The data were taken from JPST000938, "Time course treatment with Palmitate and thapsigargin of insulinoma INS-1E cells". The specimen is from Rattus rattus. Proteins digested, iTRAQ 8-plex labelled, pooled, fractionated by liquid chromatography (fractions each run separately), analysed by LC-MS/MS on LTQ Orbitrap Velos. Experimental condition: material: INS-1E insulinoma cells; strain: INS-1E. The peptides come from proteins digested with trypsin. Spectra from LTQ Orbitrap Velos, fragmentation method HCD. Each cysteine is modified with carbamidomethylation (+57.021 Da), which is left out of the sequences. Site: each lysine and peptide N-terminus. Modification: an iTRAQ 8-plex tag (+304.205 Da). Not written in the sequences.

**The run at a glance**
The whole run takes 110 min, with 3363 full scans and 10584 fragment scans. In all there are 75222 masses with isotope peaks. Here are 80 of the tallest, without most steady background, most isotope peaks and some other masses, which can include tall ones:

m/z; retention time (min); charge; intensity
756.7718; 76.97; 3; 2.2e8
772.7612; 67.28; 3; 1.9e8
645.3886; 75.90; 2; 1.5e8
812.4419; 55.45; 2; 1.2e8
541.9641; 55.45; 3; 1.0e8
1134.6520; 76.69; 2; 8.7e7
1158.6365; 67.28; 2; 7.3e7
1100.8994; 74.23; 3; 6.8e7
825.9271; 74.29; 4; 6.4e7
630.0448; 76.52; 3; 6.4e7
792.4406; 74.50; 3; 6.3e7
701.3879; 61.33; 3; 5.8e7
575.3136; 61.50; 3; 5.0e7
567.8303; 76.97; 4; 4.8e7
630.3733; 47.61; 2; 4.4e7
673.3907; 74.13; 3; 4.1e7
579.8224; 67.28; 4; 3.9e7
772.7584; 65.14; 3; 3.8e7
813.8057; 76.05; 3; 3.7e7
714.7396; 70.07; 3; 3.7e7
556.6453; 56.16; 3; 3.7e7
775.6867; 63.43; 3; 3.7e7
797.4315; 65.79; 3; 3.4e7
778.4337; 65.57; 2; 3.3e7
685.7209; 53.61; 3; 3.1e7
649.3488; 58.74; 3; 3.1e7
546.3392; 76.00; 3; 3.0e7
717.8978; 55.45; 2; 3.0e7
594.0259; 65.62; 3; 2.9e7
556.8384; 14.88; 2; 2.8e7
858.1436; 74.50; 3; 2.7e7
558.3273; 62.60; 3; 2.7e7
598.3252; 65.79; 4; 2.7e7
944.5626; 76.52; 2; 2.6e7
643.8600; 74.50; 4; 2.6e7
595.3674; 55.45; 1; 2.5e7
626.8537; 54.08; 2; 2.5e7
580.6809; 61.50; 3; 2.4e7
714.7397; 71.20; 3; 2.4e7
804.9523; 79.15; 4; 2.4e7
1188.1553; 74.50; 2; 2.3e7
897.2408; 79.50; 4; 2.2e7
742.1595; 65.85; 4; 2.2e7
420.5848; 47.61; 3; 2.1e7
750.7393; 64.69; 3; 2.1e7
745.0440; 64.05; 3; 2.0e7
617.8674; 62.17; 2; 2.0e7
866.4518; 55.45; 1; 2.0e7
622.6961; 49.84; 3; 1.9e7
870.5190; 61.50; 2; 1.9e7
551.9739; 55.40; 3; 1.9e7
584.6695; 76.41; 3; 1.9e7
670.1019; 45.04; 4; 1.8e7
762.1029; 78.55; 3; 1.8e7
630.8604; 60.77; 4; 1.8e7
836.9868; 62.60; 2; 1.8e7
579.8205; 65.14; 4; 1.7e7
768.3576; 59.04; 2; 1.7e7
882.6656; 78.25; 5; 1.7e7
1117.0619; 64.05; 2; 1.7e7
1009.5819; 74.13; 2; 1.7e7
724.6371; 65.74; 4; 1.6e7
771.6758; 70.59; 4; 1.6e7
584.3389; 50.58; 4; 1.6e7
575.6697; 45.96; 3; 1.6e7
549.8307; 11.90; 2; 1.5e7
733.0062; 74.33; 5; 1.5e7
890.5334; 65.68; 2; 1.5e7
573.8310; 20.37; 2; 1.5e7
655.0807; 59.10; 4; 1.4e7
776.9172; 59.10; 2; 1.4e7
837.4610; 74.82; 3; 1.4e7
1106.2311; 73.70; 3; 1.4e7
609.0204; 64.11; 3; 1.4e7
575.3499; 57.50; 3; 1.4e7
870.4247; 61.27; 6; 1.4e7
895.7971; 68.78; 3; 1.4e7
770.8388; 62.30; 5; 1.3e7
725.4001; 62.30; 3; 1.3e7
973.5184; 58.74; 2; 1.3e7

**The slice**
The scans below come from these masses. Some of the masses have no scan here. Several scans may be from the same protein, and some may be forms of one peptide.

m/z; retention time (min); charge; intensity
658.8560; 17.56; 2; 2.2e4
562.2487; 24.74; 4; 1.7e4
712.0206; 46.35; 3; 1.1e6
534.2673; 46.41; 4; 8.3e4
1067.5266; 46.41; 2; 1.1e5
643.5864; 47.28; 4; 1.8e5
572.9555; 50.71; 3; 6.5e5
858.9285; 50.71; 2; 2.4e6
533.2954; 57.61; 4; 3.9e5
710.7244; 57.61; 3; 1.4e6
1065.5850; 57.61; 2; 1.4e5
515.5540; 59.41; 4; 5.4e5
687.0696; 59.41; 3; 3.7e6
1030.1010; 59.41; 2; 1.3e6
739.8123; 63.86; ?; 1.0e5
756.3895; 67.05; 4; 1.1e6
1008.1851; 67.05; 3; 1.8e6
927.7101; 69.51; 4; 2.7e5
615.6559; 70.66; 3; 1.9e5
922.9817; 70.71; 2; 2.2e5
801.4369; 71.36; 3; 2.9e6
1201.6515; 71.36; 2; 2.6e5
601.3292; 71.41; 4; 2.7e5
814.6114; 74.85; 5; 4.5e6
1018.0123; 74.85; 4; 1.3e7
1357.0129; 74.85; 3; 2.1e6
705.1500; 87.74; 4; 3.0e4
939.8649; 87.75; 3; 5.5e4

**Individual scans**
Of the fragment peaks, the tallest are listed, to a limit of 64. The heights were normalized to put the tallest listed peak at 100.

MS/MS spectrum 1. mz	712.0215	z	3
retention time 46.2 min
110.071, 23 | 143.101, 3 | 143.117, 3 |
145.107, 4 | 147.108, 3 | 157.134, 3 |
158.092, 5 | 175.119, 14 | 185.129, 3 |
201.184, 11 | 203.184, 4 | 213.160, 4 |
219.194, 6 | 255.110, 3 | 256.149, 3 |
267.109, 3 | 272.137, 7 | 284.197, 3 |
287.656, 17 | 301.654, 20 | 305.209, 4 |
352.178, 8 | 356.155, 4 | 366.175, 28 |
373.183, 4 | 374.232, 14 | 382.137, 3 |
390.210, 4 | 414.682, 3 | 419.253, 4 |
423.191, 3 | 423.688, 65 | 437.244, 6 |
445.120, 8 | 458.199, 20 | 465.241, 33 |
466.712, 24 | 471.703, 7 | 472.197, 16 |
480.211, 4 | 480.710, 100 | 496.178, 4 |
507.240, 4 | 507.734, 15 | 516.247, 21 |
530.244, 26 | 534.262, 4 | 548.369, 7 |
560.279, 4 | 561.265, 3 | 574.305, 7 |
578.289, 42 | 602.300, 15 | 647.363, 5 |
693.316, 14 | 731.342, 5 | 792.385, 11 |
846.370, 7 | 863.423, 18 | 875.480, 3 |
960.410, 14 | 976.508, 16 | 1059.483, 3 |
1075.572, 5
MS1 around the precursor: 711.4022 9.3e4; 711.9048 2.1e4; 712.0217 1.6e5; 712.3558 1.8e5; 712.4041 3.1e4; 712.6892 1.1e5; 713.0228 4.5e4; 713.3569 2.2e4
What each peak is: 175.12 is y1 | 390.21 is y3 | 578.29 is y5 | 693.32 is y6 | 792.39 is y7 | 863.42 is y8 | 976.51 is y9 | 1075.57 is y10 | 465.24 is b1 | 602.30 is b2 | 301.65 is b2²⁺ | 731.34 is b3 | 366.18 is b3²⁺ | 846.37 is b4 | 423.69 is b4²⁺ | 960.41 is b5 | 480.71 is b5²⁺ | 1059.48 is b6 | 530.24 is b6²⁺ | 158.09 is y1-NH3 | 272.14 is y2-NH3 | 373.18 is y3-NH3 | 560.28 is y5-H2O | 561.27 is y5-NH3 | 414.68 is b4-H2O²⁺ | 471.70 is b5-H2O²⁺ | 472.20 is b5-NH3²⁺ | 437.24 is a1 | 574.31 is a2 | 157.13 is internal LA-CO | 185.13 is internal LA | 213.16 is internal VL | 267.11 is internal HE | 284.20 is internal VLA | 382.14 is internal HED | 496.18 is internal HEDN | 110.07 is immonium H | 305.21 is whole tag
Leading candidate: CHEDNVVLAVDSTTNR - 0.99
Protein: Translation initiation factor eIF2B subunit epsilon (Eif2b5, Q64350, Rattus norvegicus)

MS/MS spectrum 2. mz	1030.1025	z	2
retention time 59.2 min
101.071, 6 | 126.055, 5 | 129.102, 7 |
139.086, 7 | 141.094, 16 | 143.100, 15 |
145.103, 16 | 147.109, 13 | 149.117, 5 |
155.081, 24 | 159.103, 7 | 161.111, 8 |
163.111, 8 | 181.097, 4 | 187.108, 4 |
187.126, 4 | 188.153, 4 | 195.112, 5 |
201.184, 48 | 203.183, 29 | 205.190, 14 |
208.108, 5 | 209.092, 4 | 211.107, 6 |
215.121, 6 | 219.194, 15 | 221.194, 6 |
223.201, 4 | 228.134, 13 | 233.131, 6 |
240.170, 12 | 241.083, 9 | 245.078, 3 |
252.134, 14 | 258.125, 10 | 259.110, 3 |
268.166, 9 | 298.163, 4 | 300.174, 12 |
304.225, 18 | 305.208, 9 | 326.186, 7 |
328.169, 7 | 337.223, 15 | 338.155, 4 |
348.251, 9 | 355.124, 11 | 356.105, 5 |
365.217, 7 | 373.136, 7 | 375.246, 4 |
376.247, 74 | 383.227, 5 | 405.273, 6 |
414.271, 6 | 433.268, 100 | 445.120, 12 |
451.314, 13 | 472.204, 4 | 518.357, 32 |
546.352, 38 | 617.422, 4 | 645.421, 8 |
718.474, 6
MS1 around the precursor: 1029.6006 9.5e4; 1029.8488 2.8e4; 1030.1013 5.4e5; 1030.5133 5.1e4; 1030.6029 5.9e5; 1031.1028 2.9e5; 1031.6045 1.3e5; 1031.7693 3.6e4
What each peak is: 451.31 is y1 | 718.47 is y4 | 376.25 is b1 | 433.27 is b2 | 546.35 is b3 | 645.42 is b4 | 348.25 is a1 | 405.27 is a2 | 518.36 is a3 | 617.42 is a4 | 252.13 is internal PPG | 268.17 is internal PGL | 355.12 is internal QED-H2O | 365.22 is internal PPGL | 373.14 is internal QED | 472.20 is internal VQED | 101.07 is immonium Q | 305.21 is whole tag
Leading candidate: AGIVQEDVQPPGLK - 0.90
Protein: Small integral membrane protein 20 (Smim20, C0HLM6, Rattus norvegicus)

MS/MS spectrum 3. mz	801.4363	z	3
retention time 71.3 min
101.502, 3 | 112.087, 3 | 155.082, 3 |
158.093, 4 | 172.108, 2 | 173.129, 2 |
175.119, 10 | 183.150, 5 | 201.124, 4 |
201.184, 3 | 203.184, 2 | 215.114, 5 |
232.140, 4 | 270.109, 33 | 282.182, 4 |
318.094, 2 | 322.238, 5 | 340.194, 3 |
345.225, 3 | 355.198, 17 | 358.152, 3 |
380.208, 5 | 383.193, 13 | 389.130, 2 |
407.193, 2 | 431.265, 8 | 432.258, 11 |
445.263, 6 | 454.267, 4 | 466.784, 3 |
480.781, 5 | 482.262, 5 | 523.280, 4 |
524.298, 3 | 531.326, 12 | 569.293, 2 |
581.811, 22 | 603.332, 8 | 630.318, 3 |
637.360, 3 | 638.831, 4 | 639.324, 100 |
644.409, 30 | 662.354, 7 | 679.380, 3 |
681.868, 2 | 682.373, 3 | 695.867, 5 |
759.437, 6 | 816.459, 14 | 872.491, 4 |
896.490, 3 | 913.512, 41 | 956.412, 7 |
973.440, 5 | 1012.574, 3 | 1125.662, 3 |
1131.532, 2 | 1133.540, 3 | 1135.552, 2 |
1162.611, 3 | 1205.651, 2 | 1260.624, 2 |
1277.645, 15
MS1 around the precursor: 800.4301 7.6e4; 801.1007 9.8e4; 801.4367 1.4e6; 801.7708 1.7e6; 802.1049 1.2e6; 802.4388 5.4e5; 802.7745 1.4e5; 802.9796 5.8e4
What each peak is: 175.12 is y1 | 232.14 is y2 | 345.23 is y3 | 432.26 is y4 | 531.33 is y5 | 644.41 is y6 | 759.44 is y7 | 816.46 is y8 | 913.51 is y9 | 1012.57 is y10 | 1125.66 is y11 | 523.28 is b1 | 679.38 is b2 | 340.19 is b2²⁺ | 445.26 is b4²⁺ | 480.78 is b5²⁺ | 524.30 is b6²⁺ | 1162.61 is b7 | 581.81 is b7²⁺ | 1277.65 is b8 | 639.32 is b8²⁺ | 695.87 is b9²⁺ | 158.09 is y1-NH3 | 215.11 is y2-NH3 | 896.49 is y9-NH3 | 662.35 is b2-NH3 | 872.49 is b4-NH3 | 1260.62 is b8-NH3 | 630.32 is b8-H2O²⁺ | 155.08 is internal PG | 173.13 is internal SI-CO | 201.12 is internal SI | 270.11 is internal PGD | 282.18 is internal PIA | 318.09 is internal SDD | 383.19 is internal PGDI | 389.13 is internal ASDD | 482.26 is internal PGDIV | 569.29 is internal PGDIVS | 112.09 is immonium R-NH3
Leading candidate: W[+31.9898]RPIASDDIVPGDIVSIGR - 0.90
Protein: Endoplasmic reticulum transmembrane helix translocase (Atp13a1, A6KAB6, Rattus norvegicus)

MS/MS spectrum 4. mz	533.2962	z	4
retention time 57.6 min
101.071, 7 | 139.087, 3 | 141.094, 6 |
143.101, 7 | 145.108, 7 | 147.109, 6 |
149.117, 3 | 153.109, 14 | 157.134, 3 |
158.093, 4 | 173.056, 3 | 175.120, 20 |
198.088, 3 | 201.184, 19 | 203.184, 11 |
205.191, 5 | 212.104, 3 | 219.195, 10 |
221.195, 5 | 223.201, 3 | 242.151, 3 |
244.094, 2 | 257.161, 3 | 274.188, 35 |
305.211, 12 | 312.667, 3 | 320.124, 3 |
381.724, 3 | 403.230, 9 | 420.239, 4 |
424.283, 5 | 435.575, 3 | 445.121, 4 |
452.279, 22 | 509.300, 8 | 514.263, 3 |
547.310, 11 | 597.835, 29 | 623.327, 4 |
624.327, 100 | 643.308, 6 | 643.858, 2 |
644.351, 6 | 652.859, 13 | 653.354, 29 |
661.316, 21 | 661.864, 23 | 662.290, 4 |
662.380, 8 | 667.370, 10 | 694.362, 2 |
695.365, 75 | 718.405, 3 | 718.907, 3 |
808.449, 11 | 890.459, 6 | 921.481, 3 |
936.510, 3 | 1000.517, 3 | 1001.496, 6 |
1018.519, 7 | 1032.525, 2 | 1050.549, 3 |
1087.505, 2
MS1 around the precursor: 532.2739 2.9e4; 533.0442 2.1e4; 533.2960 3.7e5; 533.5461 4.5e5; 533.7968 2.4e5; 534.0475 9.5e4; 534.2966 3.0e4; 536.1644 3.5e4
What each peak is: 175.12 is y1 | 274.19 is y2 | 403.23 is y3 | 661.32 is y5 | 547.31 is y6²⁺ | 597.84 is y7²⁺ | 661.86 is y8²⁺ | 718.41 is y9²⁺ | 452.28 is b1 | 509.30 is b2 | 624.33 is b3 | 695.37 is b4 | 808.45 is b5 | 936.51 is b6 | 158.09 is y1-NH3 | 257.16 is y2-NH3 | 514.26 is y4-H2O | 643.31 is y5-H2O | 652.86 is y8-H2O²⁺ | 653.35 is y8-NH3²⁺ | 424.28 is a1 | 667.37 is a4 | 173.06 is internal GD | 242.15 is internal IQ | 244.09 is internal GDA | 101.07 is immonium Q | 305.21 is whole tag | 718.91 is y9²⁺ 13C
Leading candidate: FGDAIQTKEEEVR - 0.99
Protein: Rat GCP360 (Golgb1, Q63714, Rattus norvegicus)

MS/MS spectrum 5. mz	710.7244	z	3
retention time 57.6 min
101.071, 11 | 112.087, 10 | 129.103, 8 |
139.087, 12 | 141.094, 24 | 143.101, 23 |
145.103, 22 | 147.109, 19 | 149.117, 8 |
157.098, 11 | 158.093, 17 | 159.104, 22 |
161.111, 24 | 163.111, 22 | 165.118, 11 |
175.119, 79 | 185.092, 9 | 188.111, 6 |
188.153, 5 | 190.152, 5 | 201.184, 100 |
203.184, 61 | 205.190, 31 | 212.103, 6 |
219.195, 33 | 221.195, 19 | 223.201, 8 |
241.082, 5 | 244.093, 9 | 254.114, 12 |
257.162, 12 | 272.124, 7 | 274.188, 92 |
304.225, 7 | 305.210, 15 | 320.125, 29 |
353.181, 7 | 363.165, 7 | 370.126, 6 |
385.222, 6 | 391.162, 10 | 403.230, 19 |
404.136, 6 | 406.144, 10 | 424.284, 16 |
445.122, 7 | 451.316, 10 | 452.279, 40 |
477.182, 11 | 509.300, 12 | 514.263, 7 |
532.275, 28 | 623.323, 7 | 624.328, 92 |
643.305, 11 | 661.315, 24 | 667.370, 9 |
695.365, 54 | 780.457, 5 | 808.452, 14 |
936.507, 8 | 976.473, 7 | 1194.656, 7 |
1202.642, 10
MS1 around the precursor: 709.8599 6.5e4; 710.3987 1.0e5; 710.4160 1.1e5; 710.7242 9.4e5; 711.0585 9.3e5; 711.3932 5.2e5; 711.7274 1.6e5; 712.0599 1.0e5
Same neutral mass as scan 4, at another charge and at about the same time. Shared peaks include scan 4's b3, b4, b5, b6, y1, y2, y3 and y5.
What each peak is: 175.12 is y1 | 274.19 is y2 | 403.23 is y3 | 532.28 is y4 | 661.32 is y5 | 1194.66 is y7 | 452.28 is b1 | 509.30 is b2 | 624.33 is b3 | 695.37 is b4 | 808.45 is b5 | 936.51 is b6 | 158.09 is y1-NH3 | 257.16 is y2-NH3 | 385.22 is y3-H2O | 514.26 is y4-H2O | 643.31 is y5-H2O | 424.28 is a1 | 667.37 is a4 | 780.46 is a5 | 244.09 is internal GDA | 101.07 is immonium Q | 112.09 is immonium R-NH3 | 305.21 is whole tag
Leading candidate: FGDAIQTKEEEVR - 0.99
Protein: Rat GCP360 (Golgb1, Q63714, Rattus norvegicus)

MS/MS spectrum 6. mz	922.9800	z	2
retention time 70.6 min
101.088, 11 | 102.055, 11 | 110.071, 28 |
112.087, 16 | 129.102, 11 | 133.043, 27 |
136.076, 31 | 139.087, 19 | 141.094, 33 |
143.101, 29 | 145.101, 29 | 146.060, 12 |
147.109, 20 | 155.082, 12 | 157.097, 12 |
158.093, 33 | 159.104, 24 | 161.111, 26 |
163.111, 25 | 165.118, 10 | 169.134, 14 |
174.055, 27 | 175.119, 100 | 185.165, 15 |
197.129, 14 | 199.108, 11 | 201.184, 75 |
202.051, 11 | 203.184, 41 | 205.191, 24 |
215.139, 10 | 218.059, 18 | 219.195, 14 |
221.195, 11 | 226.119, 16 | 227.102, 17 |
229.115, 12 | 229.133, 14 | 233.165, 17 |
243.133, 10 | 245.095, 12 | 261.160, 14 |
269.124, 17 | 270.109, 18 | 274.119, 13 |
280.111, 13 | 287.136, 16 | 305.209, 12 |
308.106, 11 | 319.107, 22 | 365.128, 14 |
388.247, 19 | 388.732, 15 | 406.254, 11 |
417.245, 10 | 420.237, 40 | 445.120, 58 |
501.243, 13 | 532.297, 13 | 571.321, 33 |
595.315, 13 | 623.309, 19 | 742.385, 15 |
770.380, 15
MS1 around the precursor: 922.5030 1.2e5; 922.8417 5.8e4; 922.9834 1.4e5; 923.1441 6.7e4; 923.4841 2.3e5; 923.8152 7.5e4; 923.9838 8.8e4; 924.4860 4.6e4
What each peak is: 175.12 is y1 | 417.25 is y3 | 406.25 is b1 | 623.31 is b3 | 770.38 is b4 | 158.09 is y1-NH3 | 287.14 is y2-NH3 | 571.32 is y5-CH4SO | 595.32 is a3 | 742.39 is a4 | 102.06 is immonium E | 112.09 is immonium R-NH3 | 133.04 is immonium C(cam) | 305.21 is whole tag
Leading candidate: TGCFIVIDAM[+15.9949]LER - 0.90
Protein: Receptor-type tyrosine-protein phosphatase S (Ptprs, Q64605, Rattus norvegicus) (or a close relative)

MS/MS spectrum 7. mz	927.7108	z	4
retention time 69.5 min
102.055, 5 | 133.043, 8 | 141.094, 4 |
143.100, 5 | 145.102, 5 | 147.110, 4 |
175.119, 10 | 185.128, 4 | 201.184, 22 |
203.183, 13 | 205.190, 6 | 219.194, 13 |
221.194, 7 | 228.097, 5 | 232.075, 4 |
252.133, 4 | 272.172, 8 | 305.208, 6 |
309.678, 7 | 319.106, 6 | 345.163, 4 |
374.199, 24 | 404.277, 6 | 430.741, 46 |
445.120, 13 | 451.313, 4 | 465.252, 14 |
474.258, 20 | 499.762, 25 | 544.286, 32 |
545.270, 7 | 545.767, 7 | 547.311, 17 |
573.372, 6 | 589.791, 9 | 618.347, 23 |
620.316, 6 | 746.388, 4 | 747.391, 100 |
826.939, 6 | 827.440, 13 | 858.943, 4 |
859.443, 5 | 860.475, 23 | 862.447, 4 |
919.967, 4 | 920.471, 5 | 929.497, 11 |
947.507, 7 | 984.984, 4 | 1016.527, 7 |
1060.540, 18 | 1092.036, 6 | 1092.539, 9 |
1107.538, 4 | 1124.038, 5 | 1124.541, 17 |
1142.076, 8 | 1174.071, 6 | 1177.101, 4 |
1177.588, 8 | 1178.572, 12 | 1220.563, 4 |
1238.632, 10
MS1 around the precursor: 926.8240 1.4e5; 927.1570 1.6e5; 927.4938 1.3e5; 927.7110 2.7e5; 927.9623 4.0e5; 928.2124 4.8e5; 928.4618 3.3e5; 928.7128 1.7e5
What each peak is: 175.12 is y1 | 1124.54 is y9 | 858.94 is y11²⁺ | 1124.04 is y16²⁺ | 547.31 is b4 | 618.35 is b5 | 747.39 is b6 | 860.48 is b7 | 947.51 is b8 | 1107.54 is b9 | 1178.57 is b10 | 620.32 is y5-CH4SO | 862.45 is y7-CH4SO | 1060.54 is y9-CH4SO | 1220.56 is y10-CH4SO | 826.94 is y11-CH4SO²⁺ | 1092.04 is y16-CH4SO²⁺ | 929.50 is b8-H2O | 319.11 is internal SCA | 345.16 is internal CAL | 102.06 is immonium E | 133.04 is immonium C(cam) | 305.21 is whole tag | 859.44 is y11²⁺ 13C | 1092.54 is y16-CH4SO²⁺ 13C
Leading candidate: GGGAAEISCALAVSQEADKCPTLEQYAM[+15.9949]R - 0.75; else GGGAAEISCALAVSQEADKCP[+15.9949]TLEQYAMR - 0.10
Protein: T-complex protein 1 subunit epsilon (Cct5, Q68FQ0, Rattus norvegicus)

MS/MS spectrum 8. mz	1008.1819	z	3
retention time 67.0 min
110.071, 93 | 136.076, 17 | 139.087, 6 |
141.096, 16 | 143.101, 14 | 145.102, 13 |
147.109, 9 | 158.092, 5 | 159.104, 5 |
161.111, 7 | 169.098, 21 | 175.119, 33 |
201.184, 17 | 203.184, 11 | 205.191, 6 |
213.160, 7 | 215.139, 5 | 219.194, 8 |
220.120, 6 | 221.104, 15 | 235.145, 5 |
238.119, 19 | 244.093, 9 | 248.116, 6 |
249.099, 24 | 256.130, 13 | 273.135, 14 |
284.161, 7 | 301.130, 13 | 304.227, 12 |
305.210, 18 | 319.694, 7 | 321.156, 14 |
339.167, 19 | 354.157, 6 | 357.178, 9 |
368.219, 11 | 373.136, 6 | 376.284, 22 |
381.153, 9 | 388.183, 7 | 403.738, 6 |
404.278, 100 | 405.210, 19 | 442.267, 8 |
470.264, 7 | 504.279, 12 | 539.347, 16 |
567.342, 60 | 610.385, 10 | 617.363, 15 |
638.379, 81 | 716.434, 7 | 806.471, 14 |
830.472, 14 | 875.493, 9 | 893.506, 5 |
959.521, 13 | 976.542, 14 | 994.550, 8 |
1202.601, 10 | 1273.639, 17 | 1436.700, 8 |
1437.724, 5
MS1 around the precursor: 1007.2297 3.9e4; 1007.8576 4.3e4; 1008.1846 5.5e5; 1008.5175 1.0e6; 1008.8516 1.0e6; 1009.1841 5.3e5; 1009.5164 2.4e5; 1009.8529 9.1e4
What each peak is: 175.12 is y1 | 405.21 is y3 | 504.28 is y4 | 617.36 is y5 | 716.43 is y6 | 830.47 is y7 | 959.52 is y8 | 1202.60 is y10 | 1273.64 is y11 | 1436.70 is y12 | 404.28 is b1 | 567.34 is b2 | 638.38 is b3 | 806.47 is b5 | 893.51 is b6 | 994.55 is b7 | 158.09 is y1-NH3 | 388.18 is y3-NH3 | 976.54 is b7-H2O | 376.28 is a1 | 539.35 is a2 | 610.39 is a3 | 169.10 is internal AP | 213.16 is internal LV | 215.14 is internal TL | 238.12 is internal PAS-H2O | 244.09 is internal DQ | 256.13 is internal PAS | 273.14 is internal HY-CO | 301.13 is internal HY | 357.18 is internal PAST | 373.14 is internal NEE | 381.15 is internal DQH | 470.26 is internal PASTL | 110.07 is immonium H | 136.08 is immonium Y | 305.21 is whole tag | 1437.72 is y12 13C
Leading candidate: VYAPASTLVDQHYANEENVLVTER - 0.99
Protein: Desmoglein 2 (Dsg2, A0A8I6AG90, Rattus norvegicus)

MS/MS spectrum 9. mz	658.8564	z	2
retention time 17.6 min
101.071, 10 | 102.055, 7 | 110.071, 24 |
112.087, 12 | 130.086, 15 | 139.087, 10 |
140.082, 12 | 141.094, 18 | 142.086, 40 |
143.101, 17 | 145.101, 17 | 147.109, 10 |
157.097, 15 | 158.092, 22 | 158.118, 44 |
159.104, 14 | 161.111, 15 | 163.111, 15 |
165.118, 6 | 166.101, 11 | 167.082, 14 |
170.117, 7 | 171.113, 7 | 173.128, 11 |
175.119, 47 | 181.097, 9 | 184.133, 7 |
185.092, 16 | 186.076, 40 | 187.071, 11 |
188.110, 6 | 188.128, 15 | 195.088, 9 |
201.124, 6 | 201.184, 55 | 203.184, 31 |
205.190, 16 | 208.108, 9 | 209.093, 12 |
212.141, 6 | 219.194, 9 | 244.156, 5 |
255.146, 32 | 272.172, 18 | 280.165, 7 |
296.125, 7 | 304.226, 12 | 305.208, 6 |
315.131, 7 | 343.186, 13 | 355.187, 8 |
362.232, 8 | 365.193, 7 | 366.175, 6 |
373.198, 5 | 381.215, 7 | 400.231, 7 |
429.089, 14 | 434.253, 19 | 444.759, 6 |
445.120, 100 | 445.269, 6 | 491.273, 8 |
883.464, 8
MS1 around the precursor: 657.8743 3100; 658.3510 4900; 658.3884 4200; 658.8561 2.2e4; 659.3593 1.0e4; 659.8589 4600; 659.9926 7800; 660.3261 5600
What each peak is: 175.12 is y1 | 272.17 is y2 | 400.23 is y3 | 883.46 is y8 | 434.25 is b1 | 158.09 is y1-NH3 | 255.15 is y2-NH3 | 101.07 is immonium Q | 102.06 is immonium E | 112.09 is immonium R-NH3 | 305.21 is whole tag
Leading candidate: EPSLGEQPR - 0.99
Protein: Microtubule crosslinking factor 1 (Mtcl1, A0A8I6AVZ7, Rattus norvegicus)

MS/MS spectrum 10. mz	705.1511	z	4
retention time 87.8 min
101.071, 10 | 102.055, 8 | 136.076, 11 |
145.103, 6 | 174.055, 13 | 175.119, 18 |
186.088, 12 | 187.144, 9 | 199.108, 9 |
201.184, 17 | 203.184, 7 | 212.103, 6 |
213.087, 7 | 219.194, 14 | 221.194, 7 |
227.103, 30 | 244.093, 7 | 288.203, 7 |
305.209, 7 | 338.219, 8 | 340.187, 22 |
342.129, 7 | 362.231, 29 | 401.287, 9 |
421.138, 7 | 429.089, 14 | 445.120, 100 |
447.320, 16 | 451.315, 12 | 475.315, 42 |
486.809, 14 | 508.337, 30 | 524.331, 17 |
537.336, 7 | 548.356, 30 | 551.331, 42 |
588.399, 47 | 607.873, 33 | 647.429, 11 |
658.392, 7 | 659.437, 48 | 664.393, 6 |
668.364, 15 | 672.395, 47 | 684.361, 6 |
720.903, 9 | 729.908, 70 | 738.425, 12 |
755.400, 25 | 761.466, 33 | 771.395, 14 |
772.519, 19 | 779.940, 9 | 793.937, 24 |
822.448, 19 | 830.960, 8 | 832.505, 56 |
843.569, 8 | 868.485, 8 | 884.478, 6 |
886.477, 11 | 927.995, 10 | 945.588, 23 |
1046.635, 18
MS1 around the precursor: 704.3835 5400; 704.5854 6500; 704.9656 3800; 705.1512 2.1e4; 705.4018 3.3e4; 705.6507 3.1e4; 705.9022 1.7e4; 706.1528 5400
What each peak is: 175.12 is y1 | 288.20 is y2 | 401.29 is y3 | 548.36 is y4 | 647.43 is y5 | 761.47 is y6 | 832.51 is y7 | 945.59 is y8 | 1046.64 is y9 | 362.23 is b1 | 475.32 is b2 | 588.40 is b3 | 843.57 is b5 | 486.81 is b6²⁺ | 551.33 is b7²⁺ | 607.87 is b8²⁺ | 672.40 is b9²⁺ | 729.91 is b10²⁺ | 793.94 is b11²⁺ | 822.45 is b12²⁺ | 886.48 is b13²⁺ | 720.90 is b10-H2O²⁺ | 928.00 is b14-H2O²⁺ | 447.32 is a2 | 186.09 is internal QG | 244.09 is internal DQ | 101.07 is immonium Q | 102.06 is immonium E | 305.21 is whole tag
Leading candidate: GLLRVEELEDQGQTLANVFILR - 0.99
Protein: Ephexin-1 (Ngef, Q5BKC9, Rattus norvegicus)

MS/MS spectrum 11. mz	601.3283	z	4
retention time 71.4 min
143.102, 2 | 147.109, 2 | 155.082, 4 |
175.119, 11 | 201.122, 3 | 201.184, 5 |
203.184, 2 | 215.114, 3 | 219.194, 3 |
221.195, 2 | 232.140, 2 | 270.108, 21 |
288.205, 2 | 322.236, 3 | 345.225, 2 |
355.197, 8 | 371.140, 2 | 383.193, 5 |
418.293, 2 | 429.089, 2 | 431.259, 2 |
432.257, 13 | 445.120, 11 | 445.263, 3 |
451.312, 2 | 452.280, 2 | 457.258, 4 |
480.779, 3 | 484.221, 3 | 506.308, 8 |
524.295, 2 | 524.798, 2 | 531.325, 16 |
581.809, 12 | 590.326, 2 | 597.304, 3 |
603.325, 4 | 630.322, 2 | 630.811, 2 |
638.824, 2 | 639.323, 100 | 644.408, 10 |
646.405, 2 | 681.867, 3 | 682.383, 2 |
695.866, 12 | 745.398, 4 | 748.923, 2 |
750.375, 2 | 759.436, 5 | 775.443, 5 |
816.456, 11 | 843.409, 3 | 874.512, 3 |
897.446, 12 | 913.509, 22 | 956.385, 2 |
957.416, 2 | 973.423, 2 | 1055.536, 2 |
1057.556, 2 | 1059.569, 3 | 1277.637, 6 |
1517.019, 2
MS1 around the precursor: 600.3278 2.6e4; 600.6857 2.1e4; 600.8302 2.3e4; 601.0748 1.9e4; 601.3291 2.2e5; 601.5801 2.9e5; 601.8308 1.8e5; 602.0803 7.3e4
The same neutral mass as scan 3, in a different charge state and at about the same time. Recurring here: that scan's y2, y3, y4, y5, y6, y7, y8 and y9.
What each peak is: 175.12 is y1 | 232.14 is y2 | 345.23 is y3 | 432.26 is y4 | 531.33 is y5 | 644.41 is y6 | 759.44 is y7 | 816.46 is y8 | 913.51 is y9 | 457.26 is y9²⁺ | 445.26 is b4²⁺ | 480.78 is b5²⁺ | 524.30 is b6²⁺ | 581.81 is b7²⁺ | 1277.64 is b8 | 639.32 is b8²⁺ | 695.87 is b9²⁺ | 745.40 is b10²⁺ | 215.11 is y2-NH3 | 630.32 is b8-H2O²⁺ | 630.81 is b8-NH3²⁺ | 155.08 is internal PG | 201.12 is internal SI | 270.11 is internal PGD | 383.19 is internal PGDI | 524.80 is b6²⁺ 13C
Leading candidate: W[+31.9898]RPIASDDIVPGDIVSIGR - 0.85
Protein: Endoplasmic reticulum transmembrane helix translocase (Atp13a1, A6KAB6, Rattus norvegicus)

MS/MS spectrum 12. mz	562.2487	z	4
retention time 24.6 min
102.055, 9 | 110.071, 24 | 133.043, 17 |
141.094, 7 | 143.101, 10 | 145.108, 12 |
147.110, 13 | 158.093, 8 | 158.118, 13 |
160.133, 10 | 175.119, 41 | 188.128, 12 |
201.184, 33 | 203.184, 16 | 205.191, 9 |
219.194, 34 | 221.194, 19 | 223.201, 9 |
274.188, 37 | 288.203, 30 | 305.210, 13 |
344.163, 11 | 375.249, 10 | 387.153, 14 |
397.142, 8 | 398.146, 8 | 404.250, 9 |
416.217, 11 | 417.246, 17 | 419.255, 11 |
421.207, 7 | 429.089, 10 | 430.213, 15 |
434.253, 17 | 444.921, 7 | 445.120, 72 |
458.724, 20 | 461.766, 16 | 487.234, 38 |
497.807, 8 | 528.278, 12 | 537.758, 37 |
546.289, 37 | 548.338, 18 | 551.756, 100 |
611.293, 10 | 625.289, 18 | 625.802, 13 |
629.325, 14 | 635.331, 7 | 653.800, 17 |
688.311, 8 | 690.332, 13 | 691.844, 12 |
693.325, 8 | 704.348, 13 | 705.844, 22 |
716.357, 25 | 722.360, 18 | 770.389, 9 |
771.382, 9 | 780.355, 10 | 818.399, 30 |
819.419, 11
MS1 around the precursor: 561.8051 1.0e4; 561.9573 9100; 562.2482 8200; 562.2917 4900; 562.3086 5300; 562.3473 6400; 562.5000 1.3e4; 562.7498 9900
What each peak is: 175.12 is y1 | 288.20 is y2 | 417.25 is y3 | 546.29 is y4 | 693.33 is y5 | 780.36 is y6 | 419.26 is b1 | 635.33 is b3 | 722.36 is b4 | 430.21 is b5²⁺ | 458.72 is b6²⁺ | 487.23 is b7²⁺ | 551.76 is b8²⁺ | 625.29 is b9²⁺ | 653.80 is b10²⁺ | 158.09 is y1-NH3 | 528.28 is y4-H2O | 629.33 is y5-CH4SO | 716.36 is y6-CH4SO | 704.35 is b4-H2O | 421.21 is b5-H2O²⁺ | 102.06 is immonium E | 110.07 is immonium H | 133.04 is immonium C(cam) | 305.21 is whole tag
Leading candidate: NESSHGGEFGCSM[+15.9949]EELR - 0.99
Protein: Plasma membrane calcium-transporting ATPase 2 (Atp2b2, P11506, Rattus norvegicus)

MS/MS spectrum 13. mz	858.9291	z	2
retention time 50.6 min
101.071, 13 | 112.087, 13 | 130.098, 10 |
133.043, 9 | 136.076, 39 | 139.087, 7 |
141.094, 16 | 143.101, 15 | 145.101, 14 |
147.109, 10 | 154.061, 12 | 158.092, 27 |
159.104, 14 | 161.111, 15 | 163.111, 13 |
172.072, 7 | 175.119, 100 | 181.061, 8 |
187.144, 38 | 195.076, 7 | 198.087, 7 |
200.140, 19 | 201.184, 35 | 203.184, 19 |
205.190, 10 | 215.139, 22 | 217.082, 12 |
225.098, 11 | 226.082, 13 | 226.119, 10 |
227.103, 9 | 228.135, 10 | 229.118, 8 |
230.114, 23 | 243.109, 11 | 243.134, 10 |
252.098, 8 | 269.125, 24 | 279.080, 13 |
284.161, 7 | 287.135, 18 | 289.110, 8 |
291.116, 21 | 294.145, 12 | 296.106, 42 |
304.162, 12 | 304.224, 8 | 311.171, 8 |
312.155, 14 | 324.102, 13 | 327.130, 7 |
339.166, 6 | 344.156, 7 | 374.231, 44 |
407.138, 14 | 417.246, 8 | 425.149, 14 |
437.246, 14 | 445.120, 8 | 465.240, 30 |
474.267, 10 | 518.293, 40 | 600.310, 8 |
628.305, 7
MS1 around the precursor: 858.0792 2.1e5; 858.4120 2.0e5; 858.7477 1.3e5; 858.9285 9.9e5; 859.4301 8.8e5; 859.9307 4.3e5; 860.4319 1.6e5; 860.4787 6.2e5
What each peak is: 175.12 is y1 | 304.16 is y2 | 417.25 is y3 | 518.29 is y4 | 465.24 is b1 | 628.31 is b2 | 158.09 is y1-NH3 | 287.14 is y2-NH3 | 437.25 is a1 | 600.31 is a2 | 344.16 is internal TQN | 101.07 is immonium Q | 112.09 is immonium R-NH3 | 133.04 is immonium C(cam) | 136.08 is immonium Y
Leading candidate: CYTQNIDTLER - 0.99
Protein: NAD-dependent protein deacetylase sirtuin-2 (Sirt2, Q5RJQ4, Rattus norvegicus)

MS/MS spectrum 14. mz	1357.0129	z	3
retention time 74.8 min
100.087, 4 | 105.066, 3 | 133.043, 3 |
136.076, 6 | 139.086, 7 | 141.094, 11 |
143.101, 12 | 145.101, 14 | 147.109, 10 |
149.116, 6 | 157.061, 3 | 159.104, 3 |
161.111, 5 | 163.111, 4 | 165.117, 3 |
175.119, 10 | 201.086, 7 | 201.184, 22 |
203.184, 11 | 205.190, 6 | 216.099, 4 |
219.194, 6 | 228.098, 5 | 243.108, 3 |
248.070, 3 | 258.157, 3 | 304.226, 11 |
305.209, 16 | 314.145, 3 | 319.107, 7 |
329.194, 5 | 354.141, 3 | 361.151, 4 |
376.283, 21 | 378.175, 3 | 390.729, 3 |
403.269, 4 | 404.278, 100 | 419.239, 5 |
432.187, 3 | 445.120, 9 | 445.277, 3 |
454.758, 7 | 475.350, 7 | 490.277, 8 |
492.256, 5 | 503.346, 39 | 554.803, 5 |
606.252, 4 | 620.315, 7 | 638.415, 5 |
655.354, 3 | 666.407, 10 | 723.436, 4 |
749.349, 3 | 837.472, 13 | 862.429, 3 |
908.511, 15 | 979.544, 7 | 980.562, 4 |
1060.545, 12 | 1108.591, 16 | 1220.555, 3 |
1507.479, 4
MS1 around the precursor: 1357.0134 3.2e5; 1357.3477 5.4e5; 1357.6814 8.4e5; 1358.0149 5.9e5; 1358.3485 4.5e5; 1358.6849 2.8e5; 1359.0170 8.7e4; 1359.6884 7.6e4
What each peak is: 175.12 is y1 | 404.28 is b1 | 503.35 is b2 | 666.41 is b3 | 723.44 is b4 | 837.47 is b6 | 908.51 is b7 | 979.54 is b8 | 1108.59 is b9 | 258.16 is y2-CH4SO | 329.19 is y3-CH4SO | 492.26 is y4-CH4SO | 620.32 is y5-CH4SO | 749.35 is y6-CH4SO | 862.43 is y7-CH4SO | 1060.55 is y9-CH4SO | 1220.56 is y10-CH4SO | 376.28 is a1 | 475.35 is a2 | 638.42 is a3 | 201.09 is internal AE | 216.10 is internal SQ | 243.11 is internal GGGA | 248.07 is internal SC | 319.11 is internal SCA | 361.15 is internal ISC | 432.19 is internal ISCA | 133.04 is immonium C(cam) | 136.08 is immonium Y | 305.21 is whole tag | 980.56 is b8 13C
Leading candidate: VVYGGGAAEISCALAVSQEADKCPTLEQYAM[+15.9949]R - 0.90
Protein: T-complex protein 1 subunit epsilon (Cct5, Q68FQ0, Rattus norvegicus)

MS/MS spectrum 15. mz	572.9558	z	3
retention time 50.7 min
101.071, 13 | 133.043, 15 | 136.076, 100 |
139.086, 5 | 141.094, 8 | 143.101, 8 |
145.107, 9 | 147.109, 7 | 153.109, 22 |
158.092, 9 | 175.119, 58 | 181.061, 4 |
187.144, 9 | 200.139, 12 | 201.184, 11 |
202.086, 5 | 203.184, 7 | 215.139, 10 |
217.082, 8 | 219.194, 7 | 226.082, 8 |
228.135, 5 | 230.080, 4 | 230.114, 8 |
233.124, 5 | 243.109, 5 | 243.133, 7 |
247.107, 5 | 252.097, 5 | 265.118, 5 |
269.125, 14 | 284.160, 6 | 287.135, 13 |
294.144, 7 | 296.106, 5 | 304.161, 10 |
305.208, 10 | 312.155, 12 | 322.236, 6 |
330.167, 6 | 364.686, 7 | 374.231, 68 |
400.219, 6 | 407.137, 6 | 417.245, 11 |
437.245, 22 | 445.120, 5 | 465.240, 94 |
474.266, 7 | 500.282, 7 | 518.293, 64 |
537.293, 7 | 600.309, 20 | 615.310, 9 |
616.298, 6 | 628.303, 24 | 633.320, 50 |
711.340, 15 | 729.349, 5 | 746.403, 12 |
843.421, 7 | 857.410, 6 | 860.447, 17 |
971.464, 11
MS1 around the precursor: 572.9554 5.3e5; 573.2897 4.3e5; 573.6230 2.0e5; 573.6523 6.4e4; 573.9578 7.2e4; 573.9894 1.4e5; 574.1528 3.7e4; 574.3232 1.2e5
Same neutral mass as scan 13, in a different charge state and at about the same time. Shared peaks include that scan's b1, b2, y1, y2, y3 and y4.
What each peak is: 175.12 is y1 | 304.16 is y2 | 417.25 is y3 | 518.29 is y4 | 633.32 is y5 | 746.40 is y6 | 860.45 is y7 | 465.24 is b1 | 628.30 is b2 | 729.35 is b3 | 857.41 is b4 | 971.46 is b5 | 158.09 is y1-NH3 | 287.14 is y2-NH3 | 400.22 is y3-NH3 | 500.28 is y4-H2O | 615.31 is y5-H2O | 616.30 is y5-NH3 | 843.42 is y7-NH3 | 711.34 is b3-H2O | 437.25 is a1 | 600.31 is a2 | 187.14 is internal TL-CO | 200.14 is internal NI-CO | 215.14 is internal TL | 217.08 is internal DT | 228.14 is internal NI | 230.11 is internal TQ | 243.11 is internal QN | 243.13 is internal LE | 247.11 is internal YT-H2O | 265.12 is internal YT | 312.16 is internal IDT-H2O | 330.17 is internal IDT | 101.07 is immonium Q | 133.04 is immonium C(cam) | 136.08 is immonium Y | 305.21 is whole tag
Leading candidate: CYTQNIDTLER - 0.99
Protein: NAD-dependent protein deacetylase sirtuin-2 (Sirt2, Q5RJQ4, Rattus norvegicus)

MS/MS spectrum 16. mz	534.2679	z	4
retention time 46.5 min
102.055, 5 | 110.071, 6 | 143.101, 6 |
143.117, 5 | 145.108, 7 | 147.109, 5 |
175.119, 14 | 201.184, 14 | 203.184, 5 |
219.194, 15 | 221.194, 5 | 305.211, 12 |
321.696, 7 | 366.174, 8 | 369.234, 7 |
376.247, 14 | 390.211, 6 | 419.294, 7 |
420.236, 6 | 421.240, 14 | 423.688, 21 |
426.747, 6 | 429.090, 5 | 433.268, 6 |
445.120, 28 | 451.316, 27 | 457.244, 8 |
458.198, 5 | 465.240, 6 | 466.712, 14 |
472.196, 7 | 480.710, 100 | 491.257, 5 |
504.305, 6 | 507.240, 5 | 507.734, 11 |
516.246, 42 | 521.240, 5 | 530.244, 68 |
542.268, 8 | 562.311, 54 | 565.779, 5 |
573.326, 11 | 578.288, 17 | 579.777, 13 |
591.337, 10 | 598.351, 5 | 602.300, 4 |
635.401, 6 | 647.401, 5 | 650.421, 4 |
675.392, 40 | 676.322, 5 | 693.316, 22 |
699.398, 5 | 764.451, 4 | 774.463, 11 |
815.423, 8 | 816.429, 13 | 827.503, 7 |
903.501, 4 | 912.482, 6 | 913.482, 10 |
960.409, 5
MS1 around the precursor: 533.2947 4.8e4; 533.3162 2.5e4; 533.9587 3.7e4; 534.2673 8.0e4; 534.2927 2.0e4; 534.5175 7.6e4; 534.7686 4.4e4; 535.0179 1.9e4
Same neutral mass as scan 1, in a different charge state and at about the same time. Shared peaks include that scan's b4²⁺, b5, b5²⁺, b6²⁺, y1, y3, y5 and y6.
What each peak is: 175.12 is y1 | 390.21 is y3 | 491.26 is y4 | 578.29 is y5 | 693.32 is y6 | 465.24 is b1 | 602.30 is b2 | 366.17 is b3²⁺ | 423.69 is b4²⁺ | 960.41 is b5 | 480.71 is b5²⁺ | 530.24 is b6²⁺ | 579.78 is b7²⁺ | 472.20 is b5-NH3²⁺ | 521.24 is b6-H2O²⁺ | 102.06 is immonium E | 110.07 is immonium H | 305.21 is whole tag
Leading candidate: CHEDNVVLAVDSTTNR - 0.99
Protein: Translation initiation factor eIF2B subunit epsilon (Eif2b5, Q64350, Rattus norvegicus)

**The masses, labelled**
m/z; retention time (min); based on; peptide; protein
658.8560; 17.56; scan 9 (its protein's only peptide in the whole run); EPSLGEQPR; Mtcl1 (rests on one peptide)
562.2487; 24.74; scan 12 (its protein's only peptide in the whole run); NESSHGGEFGCSM[+15.9949]EELR; Atp2b2 (rests on one peptide)
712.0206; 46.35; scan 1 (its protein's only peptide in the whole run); CHEDNVVLAVDSTTNR; Eif2b5 (rests on one peptide)
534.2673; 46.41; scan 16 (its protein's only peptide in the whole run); CHEDNVVLAVDSTTNR; Eif2b5 (rests on one peptide)
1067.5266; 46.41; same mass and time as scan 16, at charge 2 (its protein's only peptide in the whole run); CHEDNVVLAVDSTTNR; Eif2b5 (rests on one peptide)
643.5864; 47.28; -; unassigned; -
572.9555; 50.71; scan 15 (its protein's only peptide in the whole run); CYTQNIDTLER; Sirt2 (rests on one peptide)
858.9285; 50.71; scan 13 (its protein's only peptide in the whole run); CYTQNIDTLER; Sirt2 (rests on one peptide)
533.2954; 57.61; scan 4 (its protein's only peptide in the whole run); FGDAIQTKEEEVR; Golgb1 (rests on one peptide)
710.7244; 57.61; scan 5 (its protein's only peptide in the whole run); FGDAIQTKEEEVR; Golgb1 (rests on one peptide)
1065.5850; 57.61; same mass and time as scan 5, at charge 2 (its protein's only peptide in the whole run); FGDAIQTKEEEVR; Golgb1 (rests on one peptide)
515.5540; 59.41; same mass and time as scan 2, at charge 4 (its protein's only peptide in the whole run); AGIVQEDVQPPGLK; Smim20 (rests on one peptide)
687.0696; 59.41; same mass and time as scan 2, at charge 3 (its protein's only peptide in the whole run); AGIVQEDVQPPGLK; Smim20 (rests on one peptide)
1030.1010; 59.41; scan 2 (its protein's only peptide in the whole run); AGIVQEDVQPPGLK; Smim20 (rests on one peptide)
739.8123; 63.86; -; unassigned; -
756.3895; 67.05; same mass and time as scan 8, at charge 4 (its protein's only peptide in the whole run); VYAPASTLVDQHYANEENVLVTER; Dsg2 (rests on one peptide)
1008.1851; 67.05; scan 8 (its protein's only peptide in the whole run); VYAPASTLVDQHYANEENVLVTER; Dsg2 (rests on one peptide)
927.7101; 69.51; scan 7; GGGAAEISCALAVSQEADKCPTLEQYAM[+15.9949]R (site uncertain); Cct5
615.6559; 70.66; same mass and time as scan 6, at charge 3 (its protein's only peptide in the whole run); TGCFIVIDAM[+15.9949]LER; Ptprs (or a close relative) (rests on one peptide)
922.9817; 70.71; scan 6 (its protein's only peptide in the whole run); TGCFIVIDAM[+15.9949]LER; Ptprs (or a close relative) (rests on one peptide)
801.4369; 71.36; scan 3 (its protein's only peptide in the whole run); W[+31.9898]RPIASDDIVPGDIVSIGR; Atp13a1 (rests on one peptide)
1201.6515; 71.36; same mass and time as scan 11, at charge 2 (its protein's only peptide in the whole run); W[+31.9898]RPIASDDIVPGDIVSIGR; Atp13a1 (rests on one peptide)
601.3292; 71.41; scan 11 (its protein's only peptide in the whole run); W[+31.9898]RPIASDDIVPGDIVSIGR; Atp13a1 (rests on one peptide)
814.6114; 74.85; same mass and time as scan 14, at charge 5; VVYGGGAAEISCALAVSQEADKCPTLEQYAM[+15.9949]R; Cct5
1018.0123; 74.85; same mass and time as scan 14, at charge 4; VVYGGGAAEISCALAVSQEADKCPTLEQYAM[+15.9949]R; Cct5
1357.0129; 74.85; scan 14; VVYGGGAAEISCALAVSQEADKCPTLEQYAM[+15.9949]R; Cct5
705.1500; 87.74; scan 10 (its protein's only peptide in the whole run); GLLRVEELEDQGQTLANVFILR; Ngef (rests on one peptide)
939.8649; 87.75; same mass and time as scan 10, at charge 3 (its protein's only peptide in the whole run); GLLRVEELEDQGQTLANVFILR; Ngef (rests on one peptide)

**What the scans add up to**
- Scans 7 and 14: 2 peptides of T-complex protein 1 subunit epsilon (Cct5, Q68FQ0, Rattus norvegicus). These scans cover residues 418-449 of its 541 residues.